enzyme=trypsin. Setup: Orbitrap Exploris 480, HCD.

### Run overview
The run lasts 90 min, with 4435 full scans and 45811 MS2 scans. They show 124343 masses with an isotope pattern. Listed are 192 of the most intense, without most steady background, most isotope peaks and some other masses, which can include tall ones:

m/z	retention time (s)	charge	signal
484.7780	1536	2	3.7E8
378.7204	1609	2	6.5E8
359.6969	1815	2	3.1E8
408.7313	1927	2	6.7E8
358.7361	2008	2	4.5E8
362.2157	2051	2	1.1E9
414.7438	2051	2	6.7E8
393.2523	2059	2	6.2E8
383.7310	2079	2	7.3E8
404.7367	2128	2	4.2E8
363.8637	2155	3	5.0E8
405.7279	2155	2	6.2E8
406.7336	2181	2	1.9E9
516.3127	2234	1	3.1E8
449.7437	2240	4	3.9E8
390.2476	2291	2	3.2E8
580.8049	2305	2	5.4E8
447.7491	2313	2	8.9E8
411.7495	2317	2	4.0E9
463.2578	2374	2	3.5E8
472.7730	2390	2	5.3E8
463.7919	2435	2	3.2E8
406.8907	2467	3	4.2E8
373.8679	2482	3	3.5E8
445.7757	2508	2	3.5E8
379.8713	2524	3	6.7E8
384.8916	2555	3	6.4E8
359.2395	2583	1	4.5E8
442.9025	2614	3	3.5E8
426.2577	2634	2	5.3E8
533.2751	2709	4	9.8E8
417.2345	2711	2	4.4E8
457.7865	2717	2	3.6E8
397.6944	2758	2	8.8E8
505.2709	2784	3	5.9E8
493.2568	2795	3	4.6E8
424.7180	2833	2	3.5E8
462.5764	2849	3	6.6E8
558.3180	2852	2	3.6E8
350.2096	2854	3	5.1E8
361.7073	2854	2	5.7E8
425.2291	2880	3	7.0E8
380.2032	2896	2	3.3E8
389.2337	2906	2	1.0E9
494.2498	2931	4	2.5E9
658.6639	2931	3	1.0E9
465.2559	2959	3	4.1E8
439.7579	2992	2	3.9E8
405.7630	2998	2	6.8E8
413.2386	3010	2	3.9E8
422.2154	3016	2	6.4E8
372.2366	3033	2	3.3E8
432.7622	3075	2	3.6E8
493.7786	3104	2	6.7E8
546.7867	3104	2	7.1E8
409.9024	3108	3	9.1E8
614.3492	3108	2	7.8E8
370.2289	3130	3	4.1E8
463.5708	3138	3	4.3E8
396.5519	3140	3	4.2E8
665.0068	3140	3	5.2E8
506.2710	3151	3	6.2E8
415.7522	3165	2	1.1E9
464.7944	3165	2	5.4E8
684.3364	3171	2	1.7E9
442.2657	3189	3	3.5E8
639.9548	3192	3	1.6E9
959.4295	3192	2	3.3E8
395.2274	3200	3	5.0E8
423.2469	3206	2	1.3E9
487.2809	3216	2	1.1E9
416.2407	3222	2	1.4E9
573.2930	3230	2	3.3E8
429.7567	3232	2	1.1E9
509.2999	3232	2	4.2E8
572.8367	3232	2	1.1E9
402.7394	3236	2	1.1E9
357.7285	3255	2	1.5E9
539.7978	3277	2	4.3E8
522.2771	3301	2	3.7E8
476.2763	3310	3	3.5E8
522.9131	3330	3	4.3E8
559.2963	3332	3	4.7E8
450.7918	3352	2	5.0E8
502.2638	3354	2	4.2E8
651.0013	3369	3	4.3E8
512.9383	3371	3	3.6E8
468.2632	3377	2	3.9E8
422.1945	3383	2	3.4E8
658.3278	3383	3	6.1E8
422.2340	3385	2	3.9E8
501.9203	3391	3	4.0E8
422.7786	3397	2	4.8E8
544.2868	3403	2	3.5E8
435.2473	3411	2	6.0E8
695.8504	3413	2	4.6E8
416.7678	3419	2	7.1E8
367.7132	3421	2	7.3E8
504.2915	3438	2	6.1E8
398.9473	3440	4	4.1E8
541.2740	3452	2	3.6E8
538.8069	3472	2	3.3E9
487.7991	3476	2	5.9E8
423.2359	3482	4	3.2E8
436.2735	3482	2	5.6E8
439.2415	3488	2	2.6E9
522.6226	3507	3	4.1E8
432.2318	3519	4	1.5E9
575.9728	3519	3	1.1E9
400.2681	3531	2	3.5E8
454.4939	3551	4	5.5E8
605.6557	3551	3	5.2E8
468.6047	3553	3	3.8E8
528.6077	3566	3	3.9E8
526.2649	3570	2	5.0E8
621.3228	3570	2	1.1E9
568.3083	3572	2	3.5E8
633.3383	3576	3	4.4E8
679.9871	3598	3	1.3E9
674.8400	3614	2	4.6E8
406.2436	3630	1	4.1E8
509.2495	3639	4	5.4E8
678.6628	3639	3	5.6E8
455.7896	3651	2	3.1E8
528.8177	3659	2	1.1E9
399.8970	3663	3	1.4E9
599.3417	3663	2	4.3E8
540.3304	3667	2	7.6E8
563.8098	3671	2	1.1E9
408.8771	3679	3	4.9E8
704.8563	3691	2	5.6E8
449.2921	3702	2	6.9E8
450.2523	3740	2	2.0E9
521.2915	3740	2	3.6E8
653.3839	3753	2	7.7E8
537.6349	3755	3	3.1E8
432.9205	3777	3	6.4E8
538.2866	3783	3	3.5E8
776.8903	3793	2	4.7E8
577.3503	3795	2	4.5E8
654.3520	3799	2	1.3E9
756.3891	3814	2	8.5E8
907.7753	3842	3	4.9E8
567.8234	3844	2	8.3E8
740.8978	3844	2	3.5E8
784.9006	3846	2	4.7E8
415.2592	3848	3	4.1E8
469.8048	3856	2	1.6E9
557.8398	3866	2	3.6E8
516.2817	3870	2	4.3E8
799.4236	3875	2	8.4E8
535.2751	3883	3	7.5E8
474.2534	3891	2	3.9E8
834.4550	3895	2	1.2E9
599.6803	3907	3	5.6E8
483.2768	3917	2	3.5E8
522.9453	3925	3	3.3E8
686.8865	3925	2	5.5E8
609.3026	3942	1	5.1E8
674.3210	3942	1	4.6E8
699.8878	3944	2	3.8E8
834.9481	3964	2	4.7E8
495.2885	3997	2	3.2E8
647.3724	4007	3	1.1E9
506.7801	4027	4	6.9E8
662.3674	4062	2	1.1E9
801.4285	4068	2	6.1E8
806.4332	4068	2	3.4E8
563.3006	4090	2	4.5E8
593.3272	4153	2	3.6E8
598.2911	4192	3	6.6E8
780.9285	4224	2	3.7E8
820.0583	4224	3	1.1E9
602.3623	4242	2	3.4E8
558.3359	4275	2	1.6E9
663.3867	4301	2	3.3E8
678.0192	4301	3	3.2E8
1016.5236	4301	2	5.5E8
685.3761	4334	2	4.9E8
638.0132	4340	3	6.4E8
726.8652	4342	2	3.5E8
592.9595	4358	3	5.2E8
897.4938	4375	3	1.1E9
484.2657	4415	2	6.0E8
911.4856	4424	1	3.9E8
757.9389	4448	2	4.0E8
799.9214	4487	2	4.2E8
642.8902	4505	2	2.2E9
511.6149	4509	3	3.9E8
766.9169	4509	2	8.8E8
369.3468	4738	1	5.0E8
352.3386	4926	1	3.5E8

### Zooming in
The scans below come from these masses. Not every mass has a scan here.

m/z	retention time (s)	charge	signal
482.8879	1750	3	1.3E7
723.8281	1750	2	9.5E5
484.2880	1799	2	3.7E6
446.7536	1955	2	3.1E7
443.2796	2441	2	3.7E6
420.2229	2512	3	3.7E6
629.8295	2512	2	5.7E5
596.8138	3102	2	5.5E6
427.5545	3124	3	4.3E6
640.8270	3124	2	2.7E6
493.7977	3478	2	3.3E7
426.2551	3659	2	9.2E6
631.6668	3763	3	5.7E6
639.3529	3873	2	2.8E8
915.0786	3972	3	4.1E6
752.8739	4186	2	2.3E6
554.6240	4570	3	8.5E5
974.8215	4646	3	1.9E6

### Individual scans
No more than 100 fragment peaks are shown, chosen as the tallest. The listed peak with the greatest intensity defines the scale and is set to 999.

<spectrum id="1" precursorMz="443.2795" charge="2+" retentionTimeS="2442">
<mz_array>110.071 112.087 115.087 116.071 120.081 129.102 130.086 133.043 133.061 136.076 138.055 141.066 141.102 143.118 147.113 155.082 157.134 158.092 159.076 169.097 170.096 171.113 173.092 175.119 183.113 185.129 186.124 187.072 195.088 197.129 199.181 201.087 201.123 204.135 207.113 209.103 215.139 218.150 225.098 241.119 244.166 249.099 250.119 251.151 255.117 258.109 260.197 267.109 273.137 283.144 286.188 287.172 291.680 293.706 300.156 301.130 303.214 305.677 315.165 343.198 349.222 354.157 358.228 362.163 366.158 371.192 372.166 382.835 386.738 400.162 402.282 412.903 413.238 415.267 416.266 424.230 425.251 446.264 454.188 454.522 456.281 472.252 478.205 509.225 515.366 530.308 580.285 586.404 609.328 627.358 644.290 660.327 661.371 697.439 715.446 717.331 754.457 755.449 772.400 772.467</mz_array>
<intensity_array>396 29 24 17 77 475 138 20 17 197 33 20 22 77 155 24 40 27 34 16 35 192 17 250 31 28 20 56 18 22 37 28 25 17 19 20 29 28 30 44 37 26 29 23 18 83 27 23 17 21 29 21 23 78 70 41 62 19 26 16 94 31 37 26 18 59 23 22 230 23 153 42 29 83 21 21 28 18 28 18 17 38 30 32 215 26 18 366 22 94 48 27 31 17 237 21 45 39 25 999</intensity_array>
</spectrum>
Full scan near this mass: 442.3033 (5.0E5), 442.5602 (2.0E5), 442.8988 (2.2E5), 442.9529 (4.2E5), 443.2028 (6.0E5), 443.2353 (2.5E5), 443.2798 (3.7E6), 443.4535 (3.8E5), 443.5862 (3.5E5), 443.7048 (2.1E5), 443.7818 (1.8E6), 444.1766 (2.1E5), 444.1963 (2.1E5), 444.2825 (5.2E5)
Best candidate: IGEALVKR [99%]
Fragment matches: {"Imm-R-NH3": 112.087, "a2+": 143.118, "internal-AL-CO": 157.134, "y1-NH3+": 158.092, "internal-GE-CO": 159.076, "b2+": 171.113, "internal-EA-CO": 173.092, "y1+": 175.119, "internal-AL": 185.129, "internal-GE": 187.072, "internal-EA": 201.087, "internal-GEA": 258.109, "y2-NH3+": 286.188, "y5++": 293.706, "b3+": 300.156, "y2+": 303.214, "a4+": 343.198, "y6-H2O++": 349.222, "y6++": 358.228, "b4+": 371.192, "y7++": 386.738, "y3+": 402.282, "internal-EALV": 413.238, "y4+": 515.366, "y5+": 586.404, "y6-H2O+": 697.439, "y6+": 715.446, "y7-H2O+": 754.457, "y7+": 772.467}

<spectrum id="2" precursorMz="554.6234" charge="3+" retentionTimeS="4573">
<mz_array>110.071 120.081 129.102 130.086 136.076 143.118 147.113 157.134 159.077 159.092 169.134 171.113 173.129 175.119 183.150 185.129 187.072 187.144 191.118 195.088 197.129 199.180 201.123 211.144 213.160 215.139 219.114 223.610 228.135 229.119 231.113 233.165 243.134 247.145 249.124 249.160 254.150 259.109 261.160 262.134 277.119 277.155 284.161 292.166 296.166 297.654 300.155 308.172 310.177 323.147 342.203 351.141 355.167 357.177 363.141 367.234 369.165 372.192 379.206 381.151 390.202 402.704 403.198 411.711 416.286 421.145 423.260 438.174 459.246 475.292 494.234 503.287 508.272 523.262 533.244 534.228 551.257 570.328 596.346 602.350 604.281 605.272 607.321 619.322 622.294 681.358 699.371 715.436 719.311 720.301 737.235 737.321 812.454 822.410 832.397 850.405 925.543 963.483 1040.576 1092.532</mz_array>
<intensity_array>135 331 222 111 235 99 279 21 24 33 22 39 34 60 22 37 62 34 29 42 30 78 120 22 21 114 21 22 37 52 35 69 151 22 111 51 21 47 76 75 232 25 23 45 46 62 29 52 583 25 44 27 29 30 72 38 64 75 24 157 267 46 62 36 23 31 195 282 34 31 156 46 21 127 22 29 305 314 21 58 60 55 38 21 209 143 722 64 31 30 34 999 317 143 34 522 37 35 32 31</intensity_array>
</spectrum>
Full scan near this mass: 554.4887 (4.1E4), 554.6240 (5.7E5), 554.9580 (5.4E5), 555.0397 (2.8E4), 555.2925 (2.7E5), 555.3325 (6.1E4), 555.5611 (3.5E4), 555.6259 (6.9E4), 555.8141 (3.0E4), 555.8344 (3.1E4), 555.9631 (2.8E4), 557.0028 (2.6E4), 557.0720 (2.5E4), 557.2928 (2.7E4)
Best candidate: DQHGIADLIEFLYK [99%]
Fragment matches: {"Imm-H": 110.071, "Imm-F": 120.081, "y1-H2O+": 129.102, "y1-NH3+": 130.086, "Imm-Y": 136.076, "internal-GI-CO": 143.118, "y1+": 147.113, "internal-IA-CO": 157.134, "internal-AD-CO": 159.077, "internal-GI": 171.113, "internal-IA": 185.129, "internal-AD": 187.072, "internal-HG": 195.088, "internal-DL-CO": 201.123, "internal-IE-CO": 215.139, "internal-DL": 229.119, "internal-FL-CO": 233.165, "internal-IE": 243.134, "internal-EF-CO": 249.124, "internal-EF-H2O": 259.109, "internal-FL": 261.160, "internal-EF": 277.119, "y4-NH3++": 277.155, "y2-H2O+": 292.166, "internal-IAD": 300.155, "internal-HGI": 308.172, "y2+": 310.177, "internal-QHG": 323.147, "internal-DLI": 342.203, "internal-GIAD": 357.177, "b3-H2O+": 363.141, "b7++": 369.165, "internal-IEF-H2O": 372.192, "internal-HGIA": 379.206, "b3+": 381.151, "internal-IEF": 390.202, "b4-NH3+": 421.145, "y3+": 423.260, "b4+": 438.174, "internal-LIEF": 503.287, "a5+": 523.262, "b5-H2O+": 533.244, "b5-NH3+": 534.228, "b5+": 551.257, "y4+": 570.328, "b6-H2O+": 604.281, "b6-NH3+": 605.272, "b6+": 622.294, "y5-H2O+": 681.358, "y5+": 699.371, "b7-H2O+": 719.311, "b7-NH3+": 720.301, "b7+": 737.321, "y6+": 812.454, "a8+": 822.410, "b8-H2O+": 832.397, "b8+": 850.405, "y7+": 925.543, "b9+": 963.483, "b10+": 1092.532}

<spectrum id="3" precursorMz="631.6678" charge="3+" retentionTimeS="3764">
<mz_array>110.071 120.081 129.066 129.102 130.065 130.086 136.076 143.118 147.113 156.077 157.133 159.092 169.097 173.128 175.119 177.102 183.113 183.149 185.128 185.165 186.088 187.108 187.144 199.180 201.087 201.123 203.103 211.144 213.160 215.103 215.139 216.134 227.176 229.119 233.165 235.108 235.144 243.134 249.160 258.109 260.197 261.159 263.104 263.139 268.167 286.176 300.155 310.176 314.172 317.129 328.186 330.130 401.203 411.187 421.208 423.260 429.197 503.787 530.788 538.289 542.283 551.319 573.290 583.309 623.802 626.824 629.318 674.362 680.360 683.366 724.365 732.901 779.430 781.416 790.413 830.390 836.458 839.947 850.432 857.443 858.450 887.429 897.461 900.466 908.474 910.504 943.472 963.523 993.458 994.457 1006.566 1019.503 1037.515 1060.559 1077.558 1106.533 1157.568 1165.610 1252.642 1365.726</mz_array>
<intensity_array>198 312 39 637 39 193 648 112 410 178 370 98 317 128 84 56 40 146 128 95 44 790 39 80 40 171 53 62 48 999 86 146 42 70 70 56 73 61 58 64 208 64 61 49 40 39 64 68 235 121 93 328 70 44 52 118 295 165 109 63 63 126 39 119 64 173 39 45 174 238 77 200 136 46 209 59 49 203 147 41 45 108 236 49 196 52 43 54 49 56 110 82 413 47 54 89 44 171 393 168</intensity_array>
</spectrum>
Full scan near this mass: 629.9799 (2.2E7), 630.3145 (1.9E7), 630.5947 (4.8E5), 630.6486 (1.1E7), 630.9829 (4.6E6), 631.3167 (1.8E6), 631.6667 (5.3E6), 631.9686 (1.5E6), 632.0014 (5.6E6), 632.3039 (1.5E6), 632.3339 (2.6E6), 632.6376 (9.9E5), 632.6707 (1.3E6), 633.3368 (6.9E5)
Best candidate: VDVDVLSKEEVEQYIK [99%]
Fragment matches: {"y1-H2O+": 129.102, "y1-NH3+": 130.086, "Imm-Y": 136.076, "y1+": 147.113, "internal-LS-CO": 173.128, "internal-LS-H2O": 183.113, "internal-VL-CO": 185.165, "a2+": 187.108, "internal-LS": 201.123, "internal-VL": 213.160, "b2+": 215.103, "internal-SK": 216.134, "internal-EV": 229.119, "internal-EQ": 258.109, "y2+": 260.197, "a3+": 286.176, "b3+": 314.172, "internal-DVL": 328.186, "internal-DVD": 330.130, "a4+": 401.203, "b4-H2O+": 411.187, "y3+": 423.260, "b4+": 429.197, "y4+": 551.319, "y9++": 583.309, "y10++": 626.824, "y11-H2O++": 674.362, "y5+": 680.360, "y11++": 683.366, "y12++": 732.901, "y6+": 779.430, "y13-H2O++": 781.416, "y13++": 790.413, "y14++": 839.947, "y15++": 897.461, "y7+": 908.474, "y8-H2O+": 1019.503, "y8+": 1037.515, "y9+": 1165.610, "y10+": 1252.642, "y11+": 1365.726}

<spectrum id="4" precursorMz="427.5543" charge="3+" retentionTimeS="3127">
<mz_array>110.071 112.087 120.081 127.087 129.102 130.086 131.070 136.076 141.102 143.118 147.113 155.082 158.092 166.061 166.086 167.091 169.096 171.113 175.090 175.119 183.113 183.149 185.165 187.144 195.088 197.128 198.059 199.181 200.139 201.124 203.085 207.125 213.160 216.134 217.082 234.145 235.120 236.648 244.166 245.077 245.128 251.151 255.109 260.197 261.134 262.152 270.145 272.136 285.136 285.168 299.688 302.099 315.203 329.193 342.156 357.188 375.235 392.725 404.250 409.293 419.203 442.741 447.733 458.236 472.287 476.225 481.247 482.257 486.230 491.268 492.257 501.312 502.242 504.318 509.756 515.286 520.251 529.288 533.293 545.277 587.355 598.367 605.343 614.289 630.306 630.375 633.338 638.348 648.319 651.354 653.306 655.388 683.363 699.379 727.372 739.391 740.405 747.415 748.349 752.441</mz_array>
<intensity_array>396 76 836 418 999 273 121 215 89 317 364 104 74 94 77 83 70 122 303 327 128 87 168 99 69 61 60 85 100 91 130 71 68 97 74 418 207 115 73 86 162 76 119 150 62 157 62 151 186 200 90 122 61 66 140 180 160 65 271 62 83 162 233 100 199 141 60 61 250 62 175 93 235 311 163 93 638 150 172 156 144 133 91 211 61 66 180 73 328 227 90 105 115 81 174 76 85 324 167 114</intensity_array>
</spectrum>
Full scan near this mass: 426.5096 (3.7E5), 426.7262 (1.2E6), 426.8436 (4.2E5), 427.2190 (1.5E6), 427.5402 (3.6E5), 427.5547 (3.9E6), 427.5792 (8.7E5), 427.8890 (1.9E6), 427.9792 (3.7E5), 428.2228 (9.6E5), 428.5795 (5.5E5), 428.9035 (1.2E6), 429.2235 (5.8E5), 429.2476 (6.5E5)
Best candidate: DRFTLDEGLSK [99%]
Fragment matches: {"Imm-R-NH3": 112.087, "Imm-F": 120.081, "y1-H2O+": 129.102, "y1-NH3+": 130.086, "y1+": 147.113, "y2-H2O+": 216.134, "y2+": 234.145, "b2-NH3+": 255.109, "b2+": 272.136, "internal-DEG": 302.099, "y4+": 404.250, "b3+": 419.203, "a4+": 492.257, "b4-H2O+": 502.242, "y5-H2O+": 515.286, "b4+": 520.251, "y5+": 533.293, "a5+": 605.343, "y6-H2O+": 630.306, "b5+": 633.338, "y6+": 648.319}
Apparently also in the isolation window: RAEEAGIPHGAFPLSR, 4+, precursor 427.73. Ions: y1+ 175.119, y2+ 262.152, b3+ 357.188, y3+ 375.235, y4+ 472.287, b4+ 486.230, b6+ 614.289, b7+ 727.372, y7+ 747.415

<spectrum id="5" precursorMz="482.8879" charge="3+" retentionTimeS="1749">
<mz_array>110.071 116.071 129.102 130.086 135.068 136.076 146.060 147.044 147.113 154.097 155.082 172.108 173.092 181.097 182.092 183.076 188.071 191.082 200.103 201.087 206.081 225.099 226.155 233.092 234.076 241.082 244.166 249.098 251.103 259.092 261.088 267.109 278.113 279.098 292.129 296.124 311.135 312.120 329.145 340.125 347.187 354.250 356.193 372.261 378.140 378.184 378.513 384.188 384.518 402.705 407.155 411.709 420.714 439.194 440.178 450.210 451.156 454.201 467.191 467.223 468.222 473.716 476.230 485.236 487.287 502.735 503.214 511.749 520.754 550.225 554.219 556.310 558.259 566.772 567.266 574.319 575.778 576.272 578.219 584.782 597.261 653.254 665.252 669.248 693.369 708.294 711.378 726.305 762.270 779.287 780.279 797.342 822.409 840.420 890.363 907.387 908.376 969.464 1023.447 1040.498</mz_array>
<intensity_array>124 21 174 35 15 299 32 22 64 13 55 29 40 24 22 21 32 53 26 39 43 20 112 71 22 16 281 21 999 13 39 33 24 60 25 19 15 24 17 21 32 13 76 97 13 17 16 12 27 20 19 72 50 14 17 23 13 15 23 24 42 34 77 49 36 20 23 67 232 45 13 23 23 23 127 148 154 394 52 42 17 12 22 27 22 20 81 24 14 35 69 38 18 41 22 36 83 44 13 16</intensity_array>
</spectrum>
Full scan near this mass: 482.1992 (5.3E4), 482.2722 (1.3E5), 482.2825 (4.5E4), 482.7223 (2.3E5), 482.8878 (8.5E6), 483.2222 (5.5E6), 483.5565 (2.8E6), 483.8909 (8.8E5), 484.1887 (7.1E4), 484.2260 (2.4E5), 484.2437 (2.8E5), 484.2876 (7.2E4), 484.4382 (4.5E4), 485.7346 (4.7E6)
Best candidate: DYQAEEHSDKPK [99%]
Fragment matches: {"Imm-H": 110.071, "y1-H2O+": 129.102, "y1-NH3+": 130.086, "Imm-Y": 136.076, "y1+": 147.113, "internal-QA-CO": 172.108, "internal-AE-CO": 173.092, "internal-AE-H2O": 183.076, "internal-QA": 200.103, "internal-AE": 201.087, "internal-HS": 225.099, "y2-H2O+": 226.155, "internal-EE-H2O": 241.082, "y2+": 244.166, "internal-EH-H2O": 249.098, "a2+": 251.103, "internal-EE": 259.092, "b2-H2O+": 261.088, "internal-EH": 267.109, "b2+": 279.098, "internal-YQ": 292.129, "internal-QAE-H2O": 311.135, "internal-QAE": 329.145, "internal-HSD": 340.125, "y6-H2O++": 347.187, "y3-H2O+": 354.250, "y6++": 356.193, "y3+": 372.261, "b3+": 407.155, "y7-H2O++": 411.709, "y7++": 420.714, "internal-AEEH": 467.191, "internal-HSDK": 468.222, "y8-H2O++": 476.230, "y8++": 485.236, "y4+": 487.287, "y9-H2O++": 511.749, "y9++": 520.754, "y5-H2O+": 556.310, "y5+": 574.319, "y10-H2O++": 575.778, "y10-NH3++": 576.272, "y10++": 584.782, "y6-H2O+": 693.369, "y6+": 711.378, "y7-H2O+": 822.409, "y7+": 840.420, "y8+": 969.464, "y9+": 1040.498}

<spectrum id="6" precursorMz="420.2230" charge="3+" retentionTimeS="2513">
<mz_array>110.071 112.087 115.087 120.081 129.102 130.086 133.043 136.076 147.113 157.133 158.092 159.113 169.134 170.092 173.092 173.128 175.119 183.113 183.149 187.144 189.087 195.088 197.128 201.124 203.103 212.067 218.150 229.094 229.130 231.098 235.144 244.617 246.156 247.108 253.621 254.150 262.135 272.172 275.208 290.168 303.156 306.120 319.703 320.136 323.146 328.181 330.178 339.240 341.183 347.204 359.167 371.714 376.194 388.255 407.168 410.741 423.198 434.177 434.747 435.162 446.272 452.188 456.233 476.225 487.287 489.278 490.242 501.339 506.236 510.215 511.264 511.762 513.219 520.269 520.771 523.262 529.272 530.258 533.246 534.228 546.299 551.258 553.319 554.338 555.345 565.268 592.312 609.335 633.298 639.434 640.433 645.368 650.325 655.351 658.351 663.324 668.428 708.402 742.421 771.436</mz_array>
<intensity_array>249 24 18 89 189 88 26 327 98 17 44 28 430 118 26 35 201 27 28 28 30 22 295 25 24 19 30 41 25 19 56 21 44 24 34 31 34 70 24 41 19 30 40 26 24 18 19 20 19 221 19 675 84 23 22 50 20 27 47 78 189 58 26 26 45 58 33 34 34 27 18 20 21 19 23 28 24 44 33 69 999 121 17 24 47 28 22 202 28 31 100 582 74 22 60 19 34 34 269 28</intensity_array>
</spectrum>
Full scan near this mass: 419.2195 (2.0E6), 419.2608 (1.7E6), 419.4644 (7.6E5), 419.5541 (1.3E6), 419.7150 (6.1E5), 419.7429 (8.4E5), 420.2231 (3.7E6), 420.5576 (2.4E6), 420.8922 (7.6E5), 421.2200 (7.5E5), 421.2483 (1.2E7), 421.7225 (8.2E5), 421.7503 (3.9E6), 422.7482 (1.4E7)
Best candidate: QGHEVVYVTAR [99%]
Fragment matches: {"Imm-H": 110.071, "Imm-R-NH3": 112.087, "Imm-Y": 136.076, "a2+": 158.092, "y1+": 175.119, "y2-NH3+": 229.130, "y2+": 246.156, "b3-NH3+": 306.120, "b3+": 323.146, "y3-NH3+": 330.178, "y3+": 347.204, "internal-GHEV": 423.198, "b4-H2O+": 434.177, "b4-NH3+": 435.162, "y4+": 446.272, "b4+": 452.188, "a5+": 523.262, "b5-H2O+": 533.246, "b5-NH3+": 534.228, "b5+": 551.258, "y5-NH3+": 592.312, "y5+": 609.335, "b6-NH3+": 633.298, "b6+": 650.325, "y6+": 708.402}

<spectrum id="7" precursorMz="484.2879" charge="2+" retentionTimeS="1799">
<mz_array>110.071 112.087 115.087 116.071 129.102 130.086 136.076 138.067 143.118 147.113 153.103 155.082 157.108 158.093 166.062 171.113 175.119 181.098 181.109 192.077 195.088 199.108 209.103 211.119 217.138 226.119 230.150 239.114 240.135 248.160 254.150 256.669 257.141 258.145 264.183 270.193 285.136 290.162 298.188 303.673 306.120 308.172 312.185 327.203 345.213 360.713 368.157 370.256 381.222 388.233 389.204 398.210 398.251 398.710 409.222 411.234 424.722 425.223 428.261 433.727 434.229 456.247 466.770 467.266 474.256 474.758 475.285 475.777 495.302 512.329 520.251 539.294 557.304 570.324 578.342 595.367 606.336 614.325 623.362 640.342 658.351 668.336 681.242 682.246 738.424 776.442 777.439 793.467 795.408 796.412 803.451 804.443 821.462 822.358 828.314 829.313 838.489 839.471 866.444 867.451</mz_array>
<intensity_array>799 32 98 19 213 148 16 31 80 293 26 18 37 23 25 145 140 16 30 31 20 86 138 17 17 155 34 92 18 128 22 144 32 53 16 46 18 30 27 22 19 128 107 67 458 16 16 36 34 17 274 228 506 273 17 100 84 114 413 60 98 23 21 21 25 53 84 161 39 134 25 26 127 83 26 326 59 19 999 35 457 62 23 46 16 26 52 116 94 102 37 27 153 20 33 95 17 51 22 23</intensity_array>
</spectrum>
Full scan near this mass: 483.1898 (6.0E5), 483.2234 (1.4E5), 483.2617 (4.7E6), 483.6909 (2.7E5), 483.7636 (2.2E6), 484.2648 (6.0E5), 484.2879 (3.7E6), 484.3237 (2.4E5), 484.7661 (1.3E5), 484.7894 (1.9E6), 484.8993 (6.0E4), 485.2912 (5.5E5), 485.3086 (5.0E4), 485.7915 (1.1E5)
Best candidate: RLQPQPTK [99%]
Fragment matches: {"Imm-R-NH3": 112.087, "y1-H2O+": 129.102, "y1-NH3+": 130.086, "y1+": 147.113, "y2-H2O+": 230.150, "y2+": 248.160, "b2+": 270.193, "b5-NH3++": 303.673, "b5++": 312.185, "y3-H2O+": 327.203, "y3+": 345.213, "b6++": 360.713, "a3+": 370.256, "b3-NH3+": 381.222, "b3+": 398.251, "b7++": 411.234, "y4-NH3+": 456.247, "prec-H2O++": 475.285, "prec-NH3++": 475.777, "b4+": 495.302, "y5+": 570.324, "a5+": 595.367, "b5-NH3+": 606.336, "b5+": 623.362, "a7+": 793.467, "b7-H2O+": 803.451, "b7-NH3+": 804.443, "b7+": 821.462}

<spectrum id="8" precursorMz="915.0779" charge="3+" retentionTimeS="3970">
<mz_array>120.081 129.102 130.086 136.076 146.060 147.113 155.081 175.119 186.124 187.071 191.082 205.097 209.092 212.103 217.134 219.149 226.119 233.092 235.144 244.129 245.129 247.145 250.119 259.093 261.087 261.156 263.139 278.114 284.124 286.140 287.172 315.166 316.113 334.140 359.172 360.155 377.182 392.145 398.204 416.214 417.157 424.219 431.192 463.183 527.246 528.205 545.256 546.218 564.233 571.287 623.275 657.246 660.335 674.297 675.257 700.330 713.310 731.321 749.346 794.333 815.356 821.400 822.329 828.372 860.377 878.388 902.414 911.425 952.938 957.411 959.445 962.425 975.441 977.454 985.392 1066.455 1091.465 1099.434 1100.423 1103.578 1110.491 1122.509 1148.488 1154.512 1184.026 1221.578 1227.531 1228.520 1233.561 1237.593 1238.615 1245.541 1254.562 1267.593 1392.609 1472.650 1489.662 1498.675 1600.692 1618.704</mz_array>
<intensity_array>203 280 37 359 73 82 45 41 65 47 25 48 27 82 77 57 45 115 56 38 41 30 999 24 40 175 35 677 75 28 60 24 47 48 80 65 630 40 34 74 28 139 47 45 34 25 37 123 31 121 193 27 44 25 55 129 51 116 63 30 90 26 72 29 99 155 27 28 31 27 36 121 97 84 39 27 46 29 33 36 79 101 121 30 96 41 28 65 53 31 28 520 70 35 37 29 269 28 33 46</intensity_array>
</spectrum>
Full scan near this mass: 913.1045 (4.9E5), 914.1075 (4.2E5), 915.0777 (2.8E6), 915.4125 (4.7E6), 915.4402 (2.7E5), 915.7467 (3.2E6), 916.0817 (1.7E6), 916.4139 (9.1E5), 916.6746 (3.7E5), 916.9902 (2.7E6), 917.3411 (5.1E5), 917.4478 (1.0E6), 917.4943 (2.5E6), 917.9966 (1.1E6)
Best candidate: NYVFGEETGKEPFPGEFDEFYNK [99%]
Fragment matches: {"Imm-F": 120.081, "y1-H2O+": 129.102, "y1-NH3+": 130.086, "Imm-Y": 136.076, "y1+": 147.113, "internal-PG": 155.081, "internal-GK": 186.124, "internal-GE": 187.071, "internal-FG": 205.097, "internal-PF-CO": 217.134, "internal-VF-CO": 219.149, "internal-YV-CO": 235.144, "y2-NH3+": 244.129, "internal-PF": 245.129, "internal-VF": 247.145, "a2+": 250.119, "internal-EE": 259.093, "b2-NH3+": 261.087, "y2+": 261.156, "internal-YV": 263.139, "b2+": 278.114, "internal-PGE": 284.124, "internal-TGK": 287.172, "internal-GKE": 315.166, "internal-GEE": 316.113, "internal-FGE": 334.140, "b3-H2O+": 359.172, "b3-NH3+": 360.155, "b3+": 377.182, "internal-EFD": 392.145, "internal-ETGK": 416.214, "y3+": 424.219, "internal-FPGE": 431.192, "internal-FGEE": 463.183, "internal-PGEFD": 546.218, "y4+": 571.287, "y10++": 623.275, "internal-PGEFDE": 675.257, "y5+": 700.330, "y6+": 815.356, "b7-NH3+": 822.329, "y15++": 902.414, "y16++": 952.938, "y7+": 962.425, "y8+": 1091.465, "y19++": 1110.491, "y9+": 1148.488, "y20++": 1184.026, "y10-H2O+": 1227.531, "y10-NH3+": 1228.520, "y21++": 1233.561, "y10+": 1245.541, "b11+": 1254.562, "y11+": 1392.609, "y12+": 1489.662, "b13+": 1498.675, "y13-H2O+": 1600.692, "y13+": 1618.704}

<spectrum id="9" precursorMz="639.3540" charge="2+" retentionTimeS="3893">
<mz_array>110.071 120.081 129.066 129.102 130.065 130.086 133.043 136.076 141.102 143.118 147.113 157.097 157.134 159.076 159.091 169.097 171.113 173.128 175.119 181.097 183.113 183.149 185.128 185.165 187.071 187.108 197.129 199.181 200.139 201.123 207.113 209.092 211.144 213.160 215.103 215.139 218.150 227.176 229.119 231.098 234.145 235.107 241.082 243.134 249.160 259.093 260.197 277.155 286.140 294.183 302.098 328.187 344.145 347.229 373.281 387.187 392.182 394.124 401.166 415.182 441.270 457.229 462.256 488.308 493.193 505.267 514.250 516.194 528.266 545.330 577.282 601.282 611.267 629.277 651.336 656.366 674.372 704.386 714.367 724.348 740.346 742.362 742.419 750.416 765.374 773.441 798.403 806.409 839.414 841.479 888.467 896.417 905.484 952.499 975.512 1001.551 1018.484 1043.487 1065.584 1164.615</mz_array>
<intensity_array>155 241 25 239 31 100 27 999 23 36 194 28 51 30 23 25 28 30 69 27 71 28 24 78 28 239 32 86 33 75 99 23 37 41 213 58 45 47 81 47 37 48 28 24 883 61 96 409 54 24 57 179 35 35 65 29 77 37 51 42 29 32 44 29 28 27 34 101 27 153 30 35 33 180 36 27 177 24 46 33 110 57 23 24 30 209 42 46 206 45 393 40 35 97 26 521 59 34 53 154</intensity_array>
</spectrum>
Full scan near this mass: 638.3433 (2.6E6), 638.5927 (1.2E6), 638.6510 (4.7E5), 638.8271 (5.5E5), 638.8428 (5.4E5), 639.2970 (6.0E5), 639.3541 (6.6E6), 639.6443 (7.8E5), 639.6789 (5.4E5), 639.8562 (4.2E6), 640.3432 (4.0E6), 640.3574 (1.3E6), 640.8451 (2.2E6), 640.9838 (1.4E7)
Best candidate: IYLDVEGDIIK [99%]
Fragment matches: {"y1-H2O+": 129.102, "y1-NH3+": 130.086, "Imm-Y": 136.076, "y1+": 147.113, "internal-EG-CO": 159.076, "internal-EG": 187.071, "internal-DV-CO": 187.108, "internal-II-CO": 199.181, "internal-LD-CO": 201.123, "internal-DV": 215.103, "internal-II": 227.176, "internal-LD": 229.119, "a2+": 249.160, "y2+": 260.197, "b2+": 277.155, "internal-VEG": 286.140, "internal-EGD": 302.098, "internal-LDV": 328.187, "internal-DVE": 344.145, "y3+": 373.281, "internal-YLD": 392.182, "internal-DVEG": 401.166, "internal-EGDI": 415.182, "internal-LDVE": 457.229, "y4+": 488.308, "b4+": 505.267, "y5+": 545.330, "y6-H2O+": 656.366, "y6+": 674.372, "y7+": 773.441, "y8+": 888.467, "y9+": 1001.551, "y10+": 1164.615}

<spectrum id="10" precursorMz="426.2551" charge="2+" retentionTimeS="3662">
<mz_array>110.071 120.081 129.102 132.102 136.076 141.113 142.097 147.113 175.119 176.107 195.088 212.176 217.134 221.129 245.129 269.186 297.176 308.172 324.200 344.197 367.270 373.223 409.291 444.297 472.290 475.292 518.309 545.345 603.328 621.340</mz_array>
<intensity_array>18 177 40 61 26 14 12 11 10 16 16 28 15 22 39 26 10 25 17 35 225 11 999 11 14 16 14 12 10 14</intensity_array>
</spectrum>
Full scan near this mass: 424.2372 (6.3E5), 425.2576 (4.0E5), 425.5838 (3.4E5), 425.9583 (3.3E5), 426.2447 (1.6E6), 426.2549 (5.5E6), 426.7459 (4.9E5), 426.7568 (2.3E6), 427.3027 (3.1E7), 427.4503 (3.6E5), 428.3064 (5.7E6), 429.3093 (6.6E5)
Best candidate: FTKPFVI [55%]; other [45%]
Fragment matches: {"Imm-F": 120.081, "y1+": 132.102, "a2+": 221.129, "y4+": 475.292, "b5-H2O+": 603.328, "b5+": 621.340}

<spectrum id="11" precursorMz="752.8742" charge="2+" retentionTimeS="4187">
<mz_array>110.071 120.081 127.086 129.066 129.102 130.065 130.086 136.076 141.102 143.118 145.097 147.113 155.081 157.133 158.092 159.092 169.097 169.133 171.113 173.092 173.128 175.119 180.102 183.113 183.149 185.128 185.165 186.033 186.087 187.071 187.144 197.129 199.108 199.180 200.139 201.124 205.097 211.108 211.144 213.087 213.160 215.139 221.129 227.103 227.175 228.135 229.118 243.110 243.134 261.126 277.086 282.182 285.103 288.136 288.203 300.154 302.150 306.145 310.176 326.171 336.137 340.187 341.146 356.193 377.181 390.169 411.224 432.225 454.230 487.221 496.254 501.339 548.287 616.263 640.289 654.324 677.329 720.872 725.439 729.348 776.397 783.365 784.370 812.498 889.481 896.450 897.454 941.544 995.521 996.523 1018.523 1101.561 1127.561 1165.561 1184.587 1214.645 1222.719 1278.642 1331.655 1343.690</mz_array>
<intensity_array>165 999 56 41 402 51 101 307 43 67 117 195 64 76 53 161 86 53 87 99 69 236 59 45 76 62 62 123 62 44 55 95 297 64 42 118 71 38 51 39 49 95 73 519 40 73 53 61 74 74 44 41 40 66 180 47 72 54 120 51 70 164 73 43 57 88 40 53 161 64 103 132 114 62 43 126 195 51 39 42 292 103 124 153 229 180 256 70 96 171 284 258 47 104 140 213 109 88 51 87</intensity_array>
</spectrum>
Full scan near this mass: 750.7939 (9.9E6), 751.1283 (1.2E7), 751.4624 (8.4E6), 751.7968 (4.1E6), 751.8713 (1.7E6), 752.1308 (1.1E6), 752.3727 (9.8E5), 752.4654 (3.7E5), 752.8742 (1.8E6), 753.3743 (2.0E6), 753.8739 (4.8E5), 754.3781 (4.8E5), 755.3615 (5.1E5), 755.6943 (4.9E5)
Best candidate: PELM[Oxidation]ELVEMEIR [99%]
Fragment matches: {"y1-NH3+": 158.092, "y1+": 175.119, "a2+": 199.108, "b2+": 227.103, "y2+": 288.203, "b3+": 340.187, "internal-ELM[Oxidation]": 390.169, "b4+": 487.221, "y4+": 548.287, "b5+": 616.263, "y5+": 677.329, "prec-CH4SO++": 720.872, "b6+": 729.348, "y6+": 776.397, "y7+": 889.481, "y8+": 1018.523, "y9-CH4SO+": 1101.561, "y9+": 1165.561, "y10-CH4SO+": 1214.645, "y10+": 1278.642, "y11-CH4SO+": 1343.690}

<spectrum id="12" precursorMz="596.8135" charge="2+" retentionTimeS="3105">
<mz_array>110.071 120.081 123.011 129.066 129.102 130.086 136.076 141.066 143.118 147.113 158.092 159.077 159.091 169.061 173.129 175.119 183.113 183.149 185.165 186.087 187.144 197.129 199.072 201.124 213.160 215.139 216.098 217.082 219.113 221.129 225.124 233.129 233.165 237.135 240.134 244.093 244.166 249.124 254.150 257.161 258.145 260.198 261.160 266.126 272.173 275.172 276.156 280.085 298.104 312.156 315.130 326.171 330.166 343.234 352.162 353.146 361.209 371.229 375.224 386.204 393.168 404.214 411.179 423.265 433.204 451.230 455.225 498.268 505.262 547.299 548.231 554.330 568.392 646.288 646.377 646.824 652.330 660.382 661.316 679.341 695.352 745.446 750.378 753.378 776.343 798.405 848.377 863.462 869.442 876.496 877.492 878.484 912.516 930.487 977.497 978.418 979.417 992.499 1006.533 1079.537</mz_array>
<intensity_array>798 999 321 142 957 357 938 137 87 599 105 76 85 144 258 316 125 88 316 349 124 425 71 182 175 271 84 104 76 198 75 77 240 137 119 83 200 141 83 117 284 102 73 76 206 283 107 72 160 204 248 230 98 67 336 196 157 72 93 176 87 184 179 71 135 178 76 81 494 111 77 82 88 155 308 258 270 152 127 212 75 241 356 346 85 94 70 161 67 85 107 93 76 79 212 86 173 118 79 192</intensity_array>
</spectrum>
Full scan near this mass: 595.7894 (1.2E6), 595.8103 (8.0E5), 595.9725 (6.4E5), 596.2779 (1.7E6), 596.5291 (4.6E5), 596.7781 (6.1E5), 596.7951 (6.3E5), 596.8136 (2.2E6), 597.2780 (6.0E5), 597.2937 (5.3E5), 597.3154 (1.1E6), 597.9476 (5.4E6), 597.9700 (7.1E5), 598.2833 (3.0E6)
Best candidate: ISEIAFQEGAK [99%]
Fragment matches: {"Imm-F": 120.081, "y1-H2O+": 129.102, "y1-NH3+": 130.086, "y1+": 147.113, "a2+": 173.129, "b2-H2O+": 183.113, "b2+": 201.124, "y3-H2O+": 257.161, "y3-NH3+": 258.145, "y3+": 275.172, "b3-H2O+": 312.156, "internal-QEG": 315.130, "b3+": 330.166, "y4-H2O+": 386.204, "y4+": 404.214, "y6+": 679.341, "y7+": 750.378, "y8+": 863.462, "y9+": 992.499, "y10+": 1079.537}

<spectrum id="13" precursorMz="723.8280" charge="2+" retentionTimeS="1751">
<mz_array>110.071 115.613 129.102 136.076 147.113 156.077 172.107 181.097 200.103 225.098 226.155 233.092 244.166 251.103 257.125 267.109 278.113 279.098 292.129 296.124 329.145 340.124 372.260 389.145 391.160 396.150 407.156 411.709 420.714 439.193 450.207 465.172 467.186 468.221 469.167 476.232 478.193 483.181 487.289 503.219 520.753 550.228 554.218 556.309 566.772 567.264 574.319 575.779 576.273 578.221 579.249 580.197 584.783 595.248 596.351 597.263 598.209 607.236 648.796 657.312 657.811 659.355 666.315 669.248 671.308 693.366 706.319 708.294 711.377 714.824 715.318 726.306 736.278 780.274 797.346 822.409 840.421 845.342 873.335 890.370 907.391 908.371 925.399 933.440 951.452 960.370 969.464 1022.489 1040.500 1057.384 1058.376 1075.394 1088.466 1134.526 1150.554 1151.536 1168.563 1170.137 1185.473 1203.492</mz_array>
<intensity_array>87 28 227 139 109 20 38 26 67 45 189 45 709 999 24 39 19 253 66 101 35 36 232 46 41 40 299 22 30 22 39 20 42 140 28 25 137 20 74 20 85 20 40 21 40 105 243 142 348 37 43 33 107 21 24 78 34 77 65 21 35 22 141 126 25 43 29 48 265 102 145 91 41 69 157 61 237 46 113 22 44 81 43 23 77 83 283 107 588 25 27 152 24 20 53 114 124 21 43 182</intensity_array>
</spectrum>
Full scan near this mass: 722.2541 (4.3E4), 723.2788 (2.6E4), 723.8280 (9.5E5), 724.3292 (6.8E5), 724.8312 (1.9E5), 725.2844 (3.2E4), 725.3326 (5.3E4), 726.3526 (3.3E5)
The same neutral mass as scan 5, in a different charge state and at about the same time. Recurring here: that scan's y5+, y6+, y7+, y7++, y8+, y9+, y9++ and y10++.
Best candidate: DYQAEEHSDKPK [99%]
Fragment matches: {"Imm-H": 110.071, "y1-H2O+": 129.102, "Imm-Y": 136.076, "y1+": 147.113, "internal-QA-CO": 172.107, "internal-QA": 200.103, "internal-HS": 225.098, "y2-H2O+": 226.155, "y2+": 244.166, "a2+": 251.103, "internal-EH": 267.109, "b2+": 279.098, "internal-YQ": 292.129, "internal-QAE": 329.145, "internal-HSD": 340.124, "y3+": 372.260, "b3-H2O+": 389.145, "internal-EEH": 396.150, "b3+": 407.156, "y7-H2O++": 411.709, "y7++": 420.714, "internal-AEEH": 467.186, "internal-HSDK": 468.221, "internal-EHSD": 469.167, "y8-H2O++": 476.232, "b4+": 478.193, "internal-EEHS": 483.181, "y4+": 487.289, "y9++": 520.753, "y5-H2O+": 556.309, "y5+": 574.319, "y10-H2O++": 575.779, "y10-NH3++": 576.273, "y10++": 584.783, "b5+": 607.236, "y11-H2O++": 657.312, "y11++": 666.315, "y6-H2O+": 693.366, "y6+": 711.377, "prec-H2O++": 714.824, "prec-NH3++": 715.318, "b6+": 736.278, "y7-H2O+": 822.409, "y7+": 840.421, "a7+": 845.342, "b7+": 873.335, "y8-H2O+": 951.452, "b8+": 960.370, "y8+": 969.464, "y9-H2O+": 1022.489, "y9+": 1040.500, "b9-H2O+": 1057.384, "b9-NH3+": 1058.376, "b9+": 1075.394, "y10-H2O+": 1150.554, "y10-NH3+": 1151.536, "y10+": 1168.563, "b10-H2O+": 1185.473, "b10+": 1203.492}

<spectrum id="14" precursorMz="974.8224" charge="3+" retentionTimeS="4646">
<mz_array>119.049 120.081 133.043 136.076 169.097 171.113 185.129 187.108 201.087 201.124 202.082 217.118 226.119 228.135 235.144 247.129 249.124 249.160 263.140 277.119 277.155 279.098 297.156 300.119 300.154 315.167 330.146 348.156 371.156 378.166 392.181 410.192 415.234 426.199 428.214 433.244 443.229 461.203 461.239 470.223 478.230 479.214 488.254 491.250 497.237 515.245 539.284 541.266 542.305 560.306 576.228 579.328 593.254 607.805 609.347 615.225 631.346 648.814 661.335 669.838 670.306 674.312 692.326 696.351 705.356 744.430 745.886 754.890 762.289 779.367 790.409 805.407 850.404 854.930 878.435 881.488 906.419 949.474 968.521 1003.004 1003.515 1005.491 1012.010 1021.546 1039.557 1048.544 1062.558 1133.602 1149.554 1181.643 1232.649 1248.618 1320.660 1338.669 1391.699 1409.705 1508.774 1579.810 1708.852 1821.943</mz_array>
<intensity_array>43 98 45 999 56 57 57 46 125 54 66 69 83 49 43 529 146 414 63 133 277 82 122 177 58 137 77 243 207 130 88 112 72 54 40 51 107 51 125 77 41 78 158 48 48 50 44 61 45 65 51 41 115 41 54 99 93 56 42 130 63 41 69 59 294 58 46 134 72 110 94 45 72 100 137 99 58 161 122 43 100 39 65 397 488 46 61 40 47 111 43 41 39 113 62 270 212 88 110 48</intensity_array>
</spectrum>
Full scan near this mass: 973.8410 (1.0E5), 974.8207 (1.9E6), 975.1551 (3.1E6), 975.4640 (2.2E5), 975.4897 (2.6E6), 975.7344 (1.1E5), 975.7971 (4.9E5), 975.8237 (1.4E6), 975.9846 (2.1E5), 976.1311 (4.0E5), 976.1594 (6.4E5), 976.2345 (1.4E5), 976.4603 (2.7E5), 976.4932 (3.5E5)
Best candidate: no peptide assigned

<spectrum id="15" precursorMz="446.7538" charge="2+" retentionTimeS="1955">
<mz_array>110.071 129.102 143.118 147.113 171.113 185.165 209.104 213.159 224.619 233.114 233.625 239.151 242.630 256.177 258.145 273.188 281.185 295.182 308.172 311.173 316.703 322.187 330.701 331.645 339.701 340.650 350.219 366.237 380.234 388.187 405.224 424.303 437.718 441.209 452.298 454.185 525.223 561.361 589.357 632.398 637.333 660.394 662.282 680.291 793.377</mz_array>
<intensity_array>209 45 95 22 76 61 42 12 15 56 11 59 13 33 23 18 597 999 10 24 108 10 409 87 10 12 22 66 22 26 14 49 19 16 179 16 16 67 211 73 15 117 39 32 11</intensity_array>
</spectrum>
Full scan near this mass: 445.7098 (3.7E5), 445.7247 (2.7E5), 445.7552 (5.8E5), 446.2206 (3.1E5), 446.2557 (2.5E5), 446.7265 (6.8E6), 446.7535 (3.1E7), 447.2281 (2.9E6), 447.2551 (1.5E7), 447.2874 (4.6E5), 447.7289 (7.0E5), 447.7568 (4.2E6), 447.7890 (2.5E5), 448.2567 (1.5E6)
Best candidate: VRPVHAVD [95%]
Fragment matches: {"Imm-H": 110.071, "internal-AV-CO": 143.118, "internal-AV": 171.113, "internal-HA": 209.104, "y2+": 233.114, "b2-NH3+": 239.151, "b2+": 256.177, "b5++": 295.182, "internal-VHA": 308.172, "b6-NH3++": 322.187, "b6++": 330.701, "b7++": 380.234, "internal-PVHA": 405.224, "a4+": 424.303, "y4+": 441.209, "b4+": 452.298, "a5+": 561.361, "b5+": 589.357, "a6+": 632.398, "y6+": 637.333, "b6+": 660.394}

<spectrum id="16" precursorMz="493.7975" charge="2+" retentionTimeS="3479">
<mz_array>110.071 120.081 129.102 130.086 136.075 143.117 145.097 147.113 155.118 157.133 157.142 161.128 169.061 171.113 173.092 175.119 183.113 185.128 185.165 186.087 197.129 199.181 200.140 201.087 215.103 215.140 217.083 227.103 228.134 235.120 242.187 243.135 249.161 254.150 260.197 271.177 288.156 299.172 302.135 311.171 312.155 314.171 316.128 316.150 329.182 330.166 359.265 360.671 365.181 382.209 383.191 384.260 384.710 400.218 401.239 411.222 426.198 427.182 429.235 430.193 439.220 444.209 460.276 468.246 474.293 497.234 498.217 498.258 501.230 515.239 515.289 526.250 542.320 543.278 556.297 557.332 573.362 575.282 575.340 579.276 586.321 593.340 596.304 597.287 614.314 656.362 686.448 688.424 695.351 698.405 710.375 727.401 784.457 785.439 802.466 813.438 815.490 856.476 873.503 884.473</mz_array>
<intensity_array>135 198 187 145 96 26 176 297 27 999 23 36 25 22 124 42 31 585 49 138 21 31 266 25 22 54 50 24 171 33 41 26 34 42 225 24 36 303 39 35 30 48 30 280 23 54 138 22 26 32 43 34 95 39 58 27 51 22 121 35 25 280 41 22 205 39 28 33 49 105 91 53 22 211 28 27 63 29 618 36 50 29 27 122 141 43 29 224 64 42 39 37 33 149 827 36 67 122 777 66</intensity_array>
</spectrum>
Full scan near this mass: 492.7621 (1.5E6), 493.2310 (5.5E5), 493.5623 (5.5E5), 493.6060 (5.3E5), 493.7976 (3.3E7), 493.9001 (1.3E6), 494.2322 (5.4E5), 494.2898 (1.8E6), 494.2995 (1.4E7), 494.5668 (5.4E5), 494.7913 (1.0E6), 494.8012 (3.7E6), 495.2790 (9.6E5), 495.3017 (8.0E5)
Best candidate: IANITDVIK [99%]
Fragment matches: {"y1-H2O+": 129.102, "y1-NH3+": 130.086, "y1+": 147.113, "a2+": 157.133, "b2+": 185.128, "internal-AN": 186.087, "internal-IT-H2O": 197.129, "internal-NI-CO": 200.140, "internal-DV": 215.103, "internal-IT": 215.140, "internal-TD": 217.083, "internal-NI": 228.134, "y2-H2O+": 242.187, "y2+": 260.197, "a3+": 271.177, "b3+": 299.172, "internal-NIT-H2O": 311.171, "internal-ITD-H2O": 312.155, "internal-TDV": 316.150, "internal-NIT": 329.182, "internal-ITD": 330.166, "y3+": 359.265, "internal-ANIT": 400.218, "internal-ITDV": 429.235, "internal-NITD": 444.209, "y4+": 474.293, "y5-H2O+": 557.332, "y5+": 575.340, "y6+": 688.424, "b7-NH3+": 710.375, "b7+": 727.401, "y7-H2O+": 784.457, "y7-NH3+": 785.439, "y7+": 802.466, "y8-NH3+": 856.476, "y8+": 873.503}

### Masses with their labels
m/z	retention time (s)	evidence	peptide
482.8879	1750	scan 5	DYQAEEHSDKPK
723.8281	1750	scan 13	DYQAEEHSDKPK
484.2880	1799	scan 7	RLQPQPTK
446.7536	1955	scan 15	VRPVHAVD
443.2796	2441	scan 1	IGEALVKR
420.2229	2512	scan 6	QGHEVVYVTAR
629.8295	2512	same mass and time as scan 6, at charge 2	QGHEVVYVTAR
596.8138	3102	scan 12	ISEIAFQEGAK
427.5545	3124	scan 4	DRFTLDEGLSK
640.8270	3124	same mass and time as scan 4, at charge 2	DRFTLDEGLSK
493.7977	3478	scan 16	IANITDVIK
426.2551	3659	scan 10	FTKPFVI (uncertain)
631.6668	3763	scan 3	VDVDVLSKEEVEQYIK
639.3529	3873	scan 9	IYLDVEGDIIK
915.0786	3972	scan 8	NYVFGEETGKEPFPGEFDEFYNK
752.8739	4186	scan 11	PELM[Oxidation]ELVEMEIR
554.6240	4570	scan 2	DQHGIADLIEFLYK
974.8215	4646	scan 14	unlabelled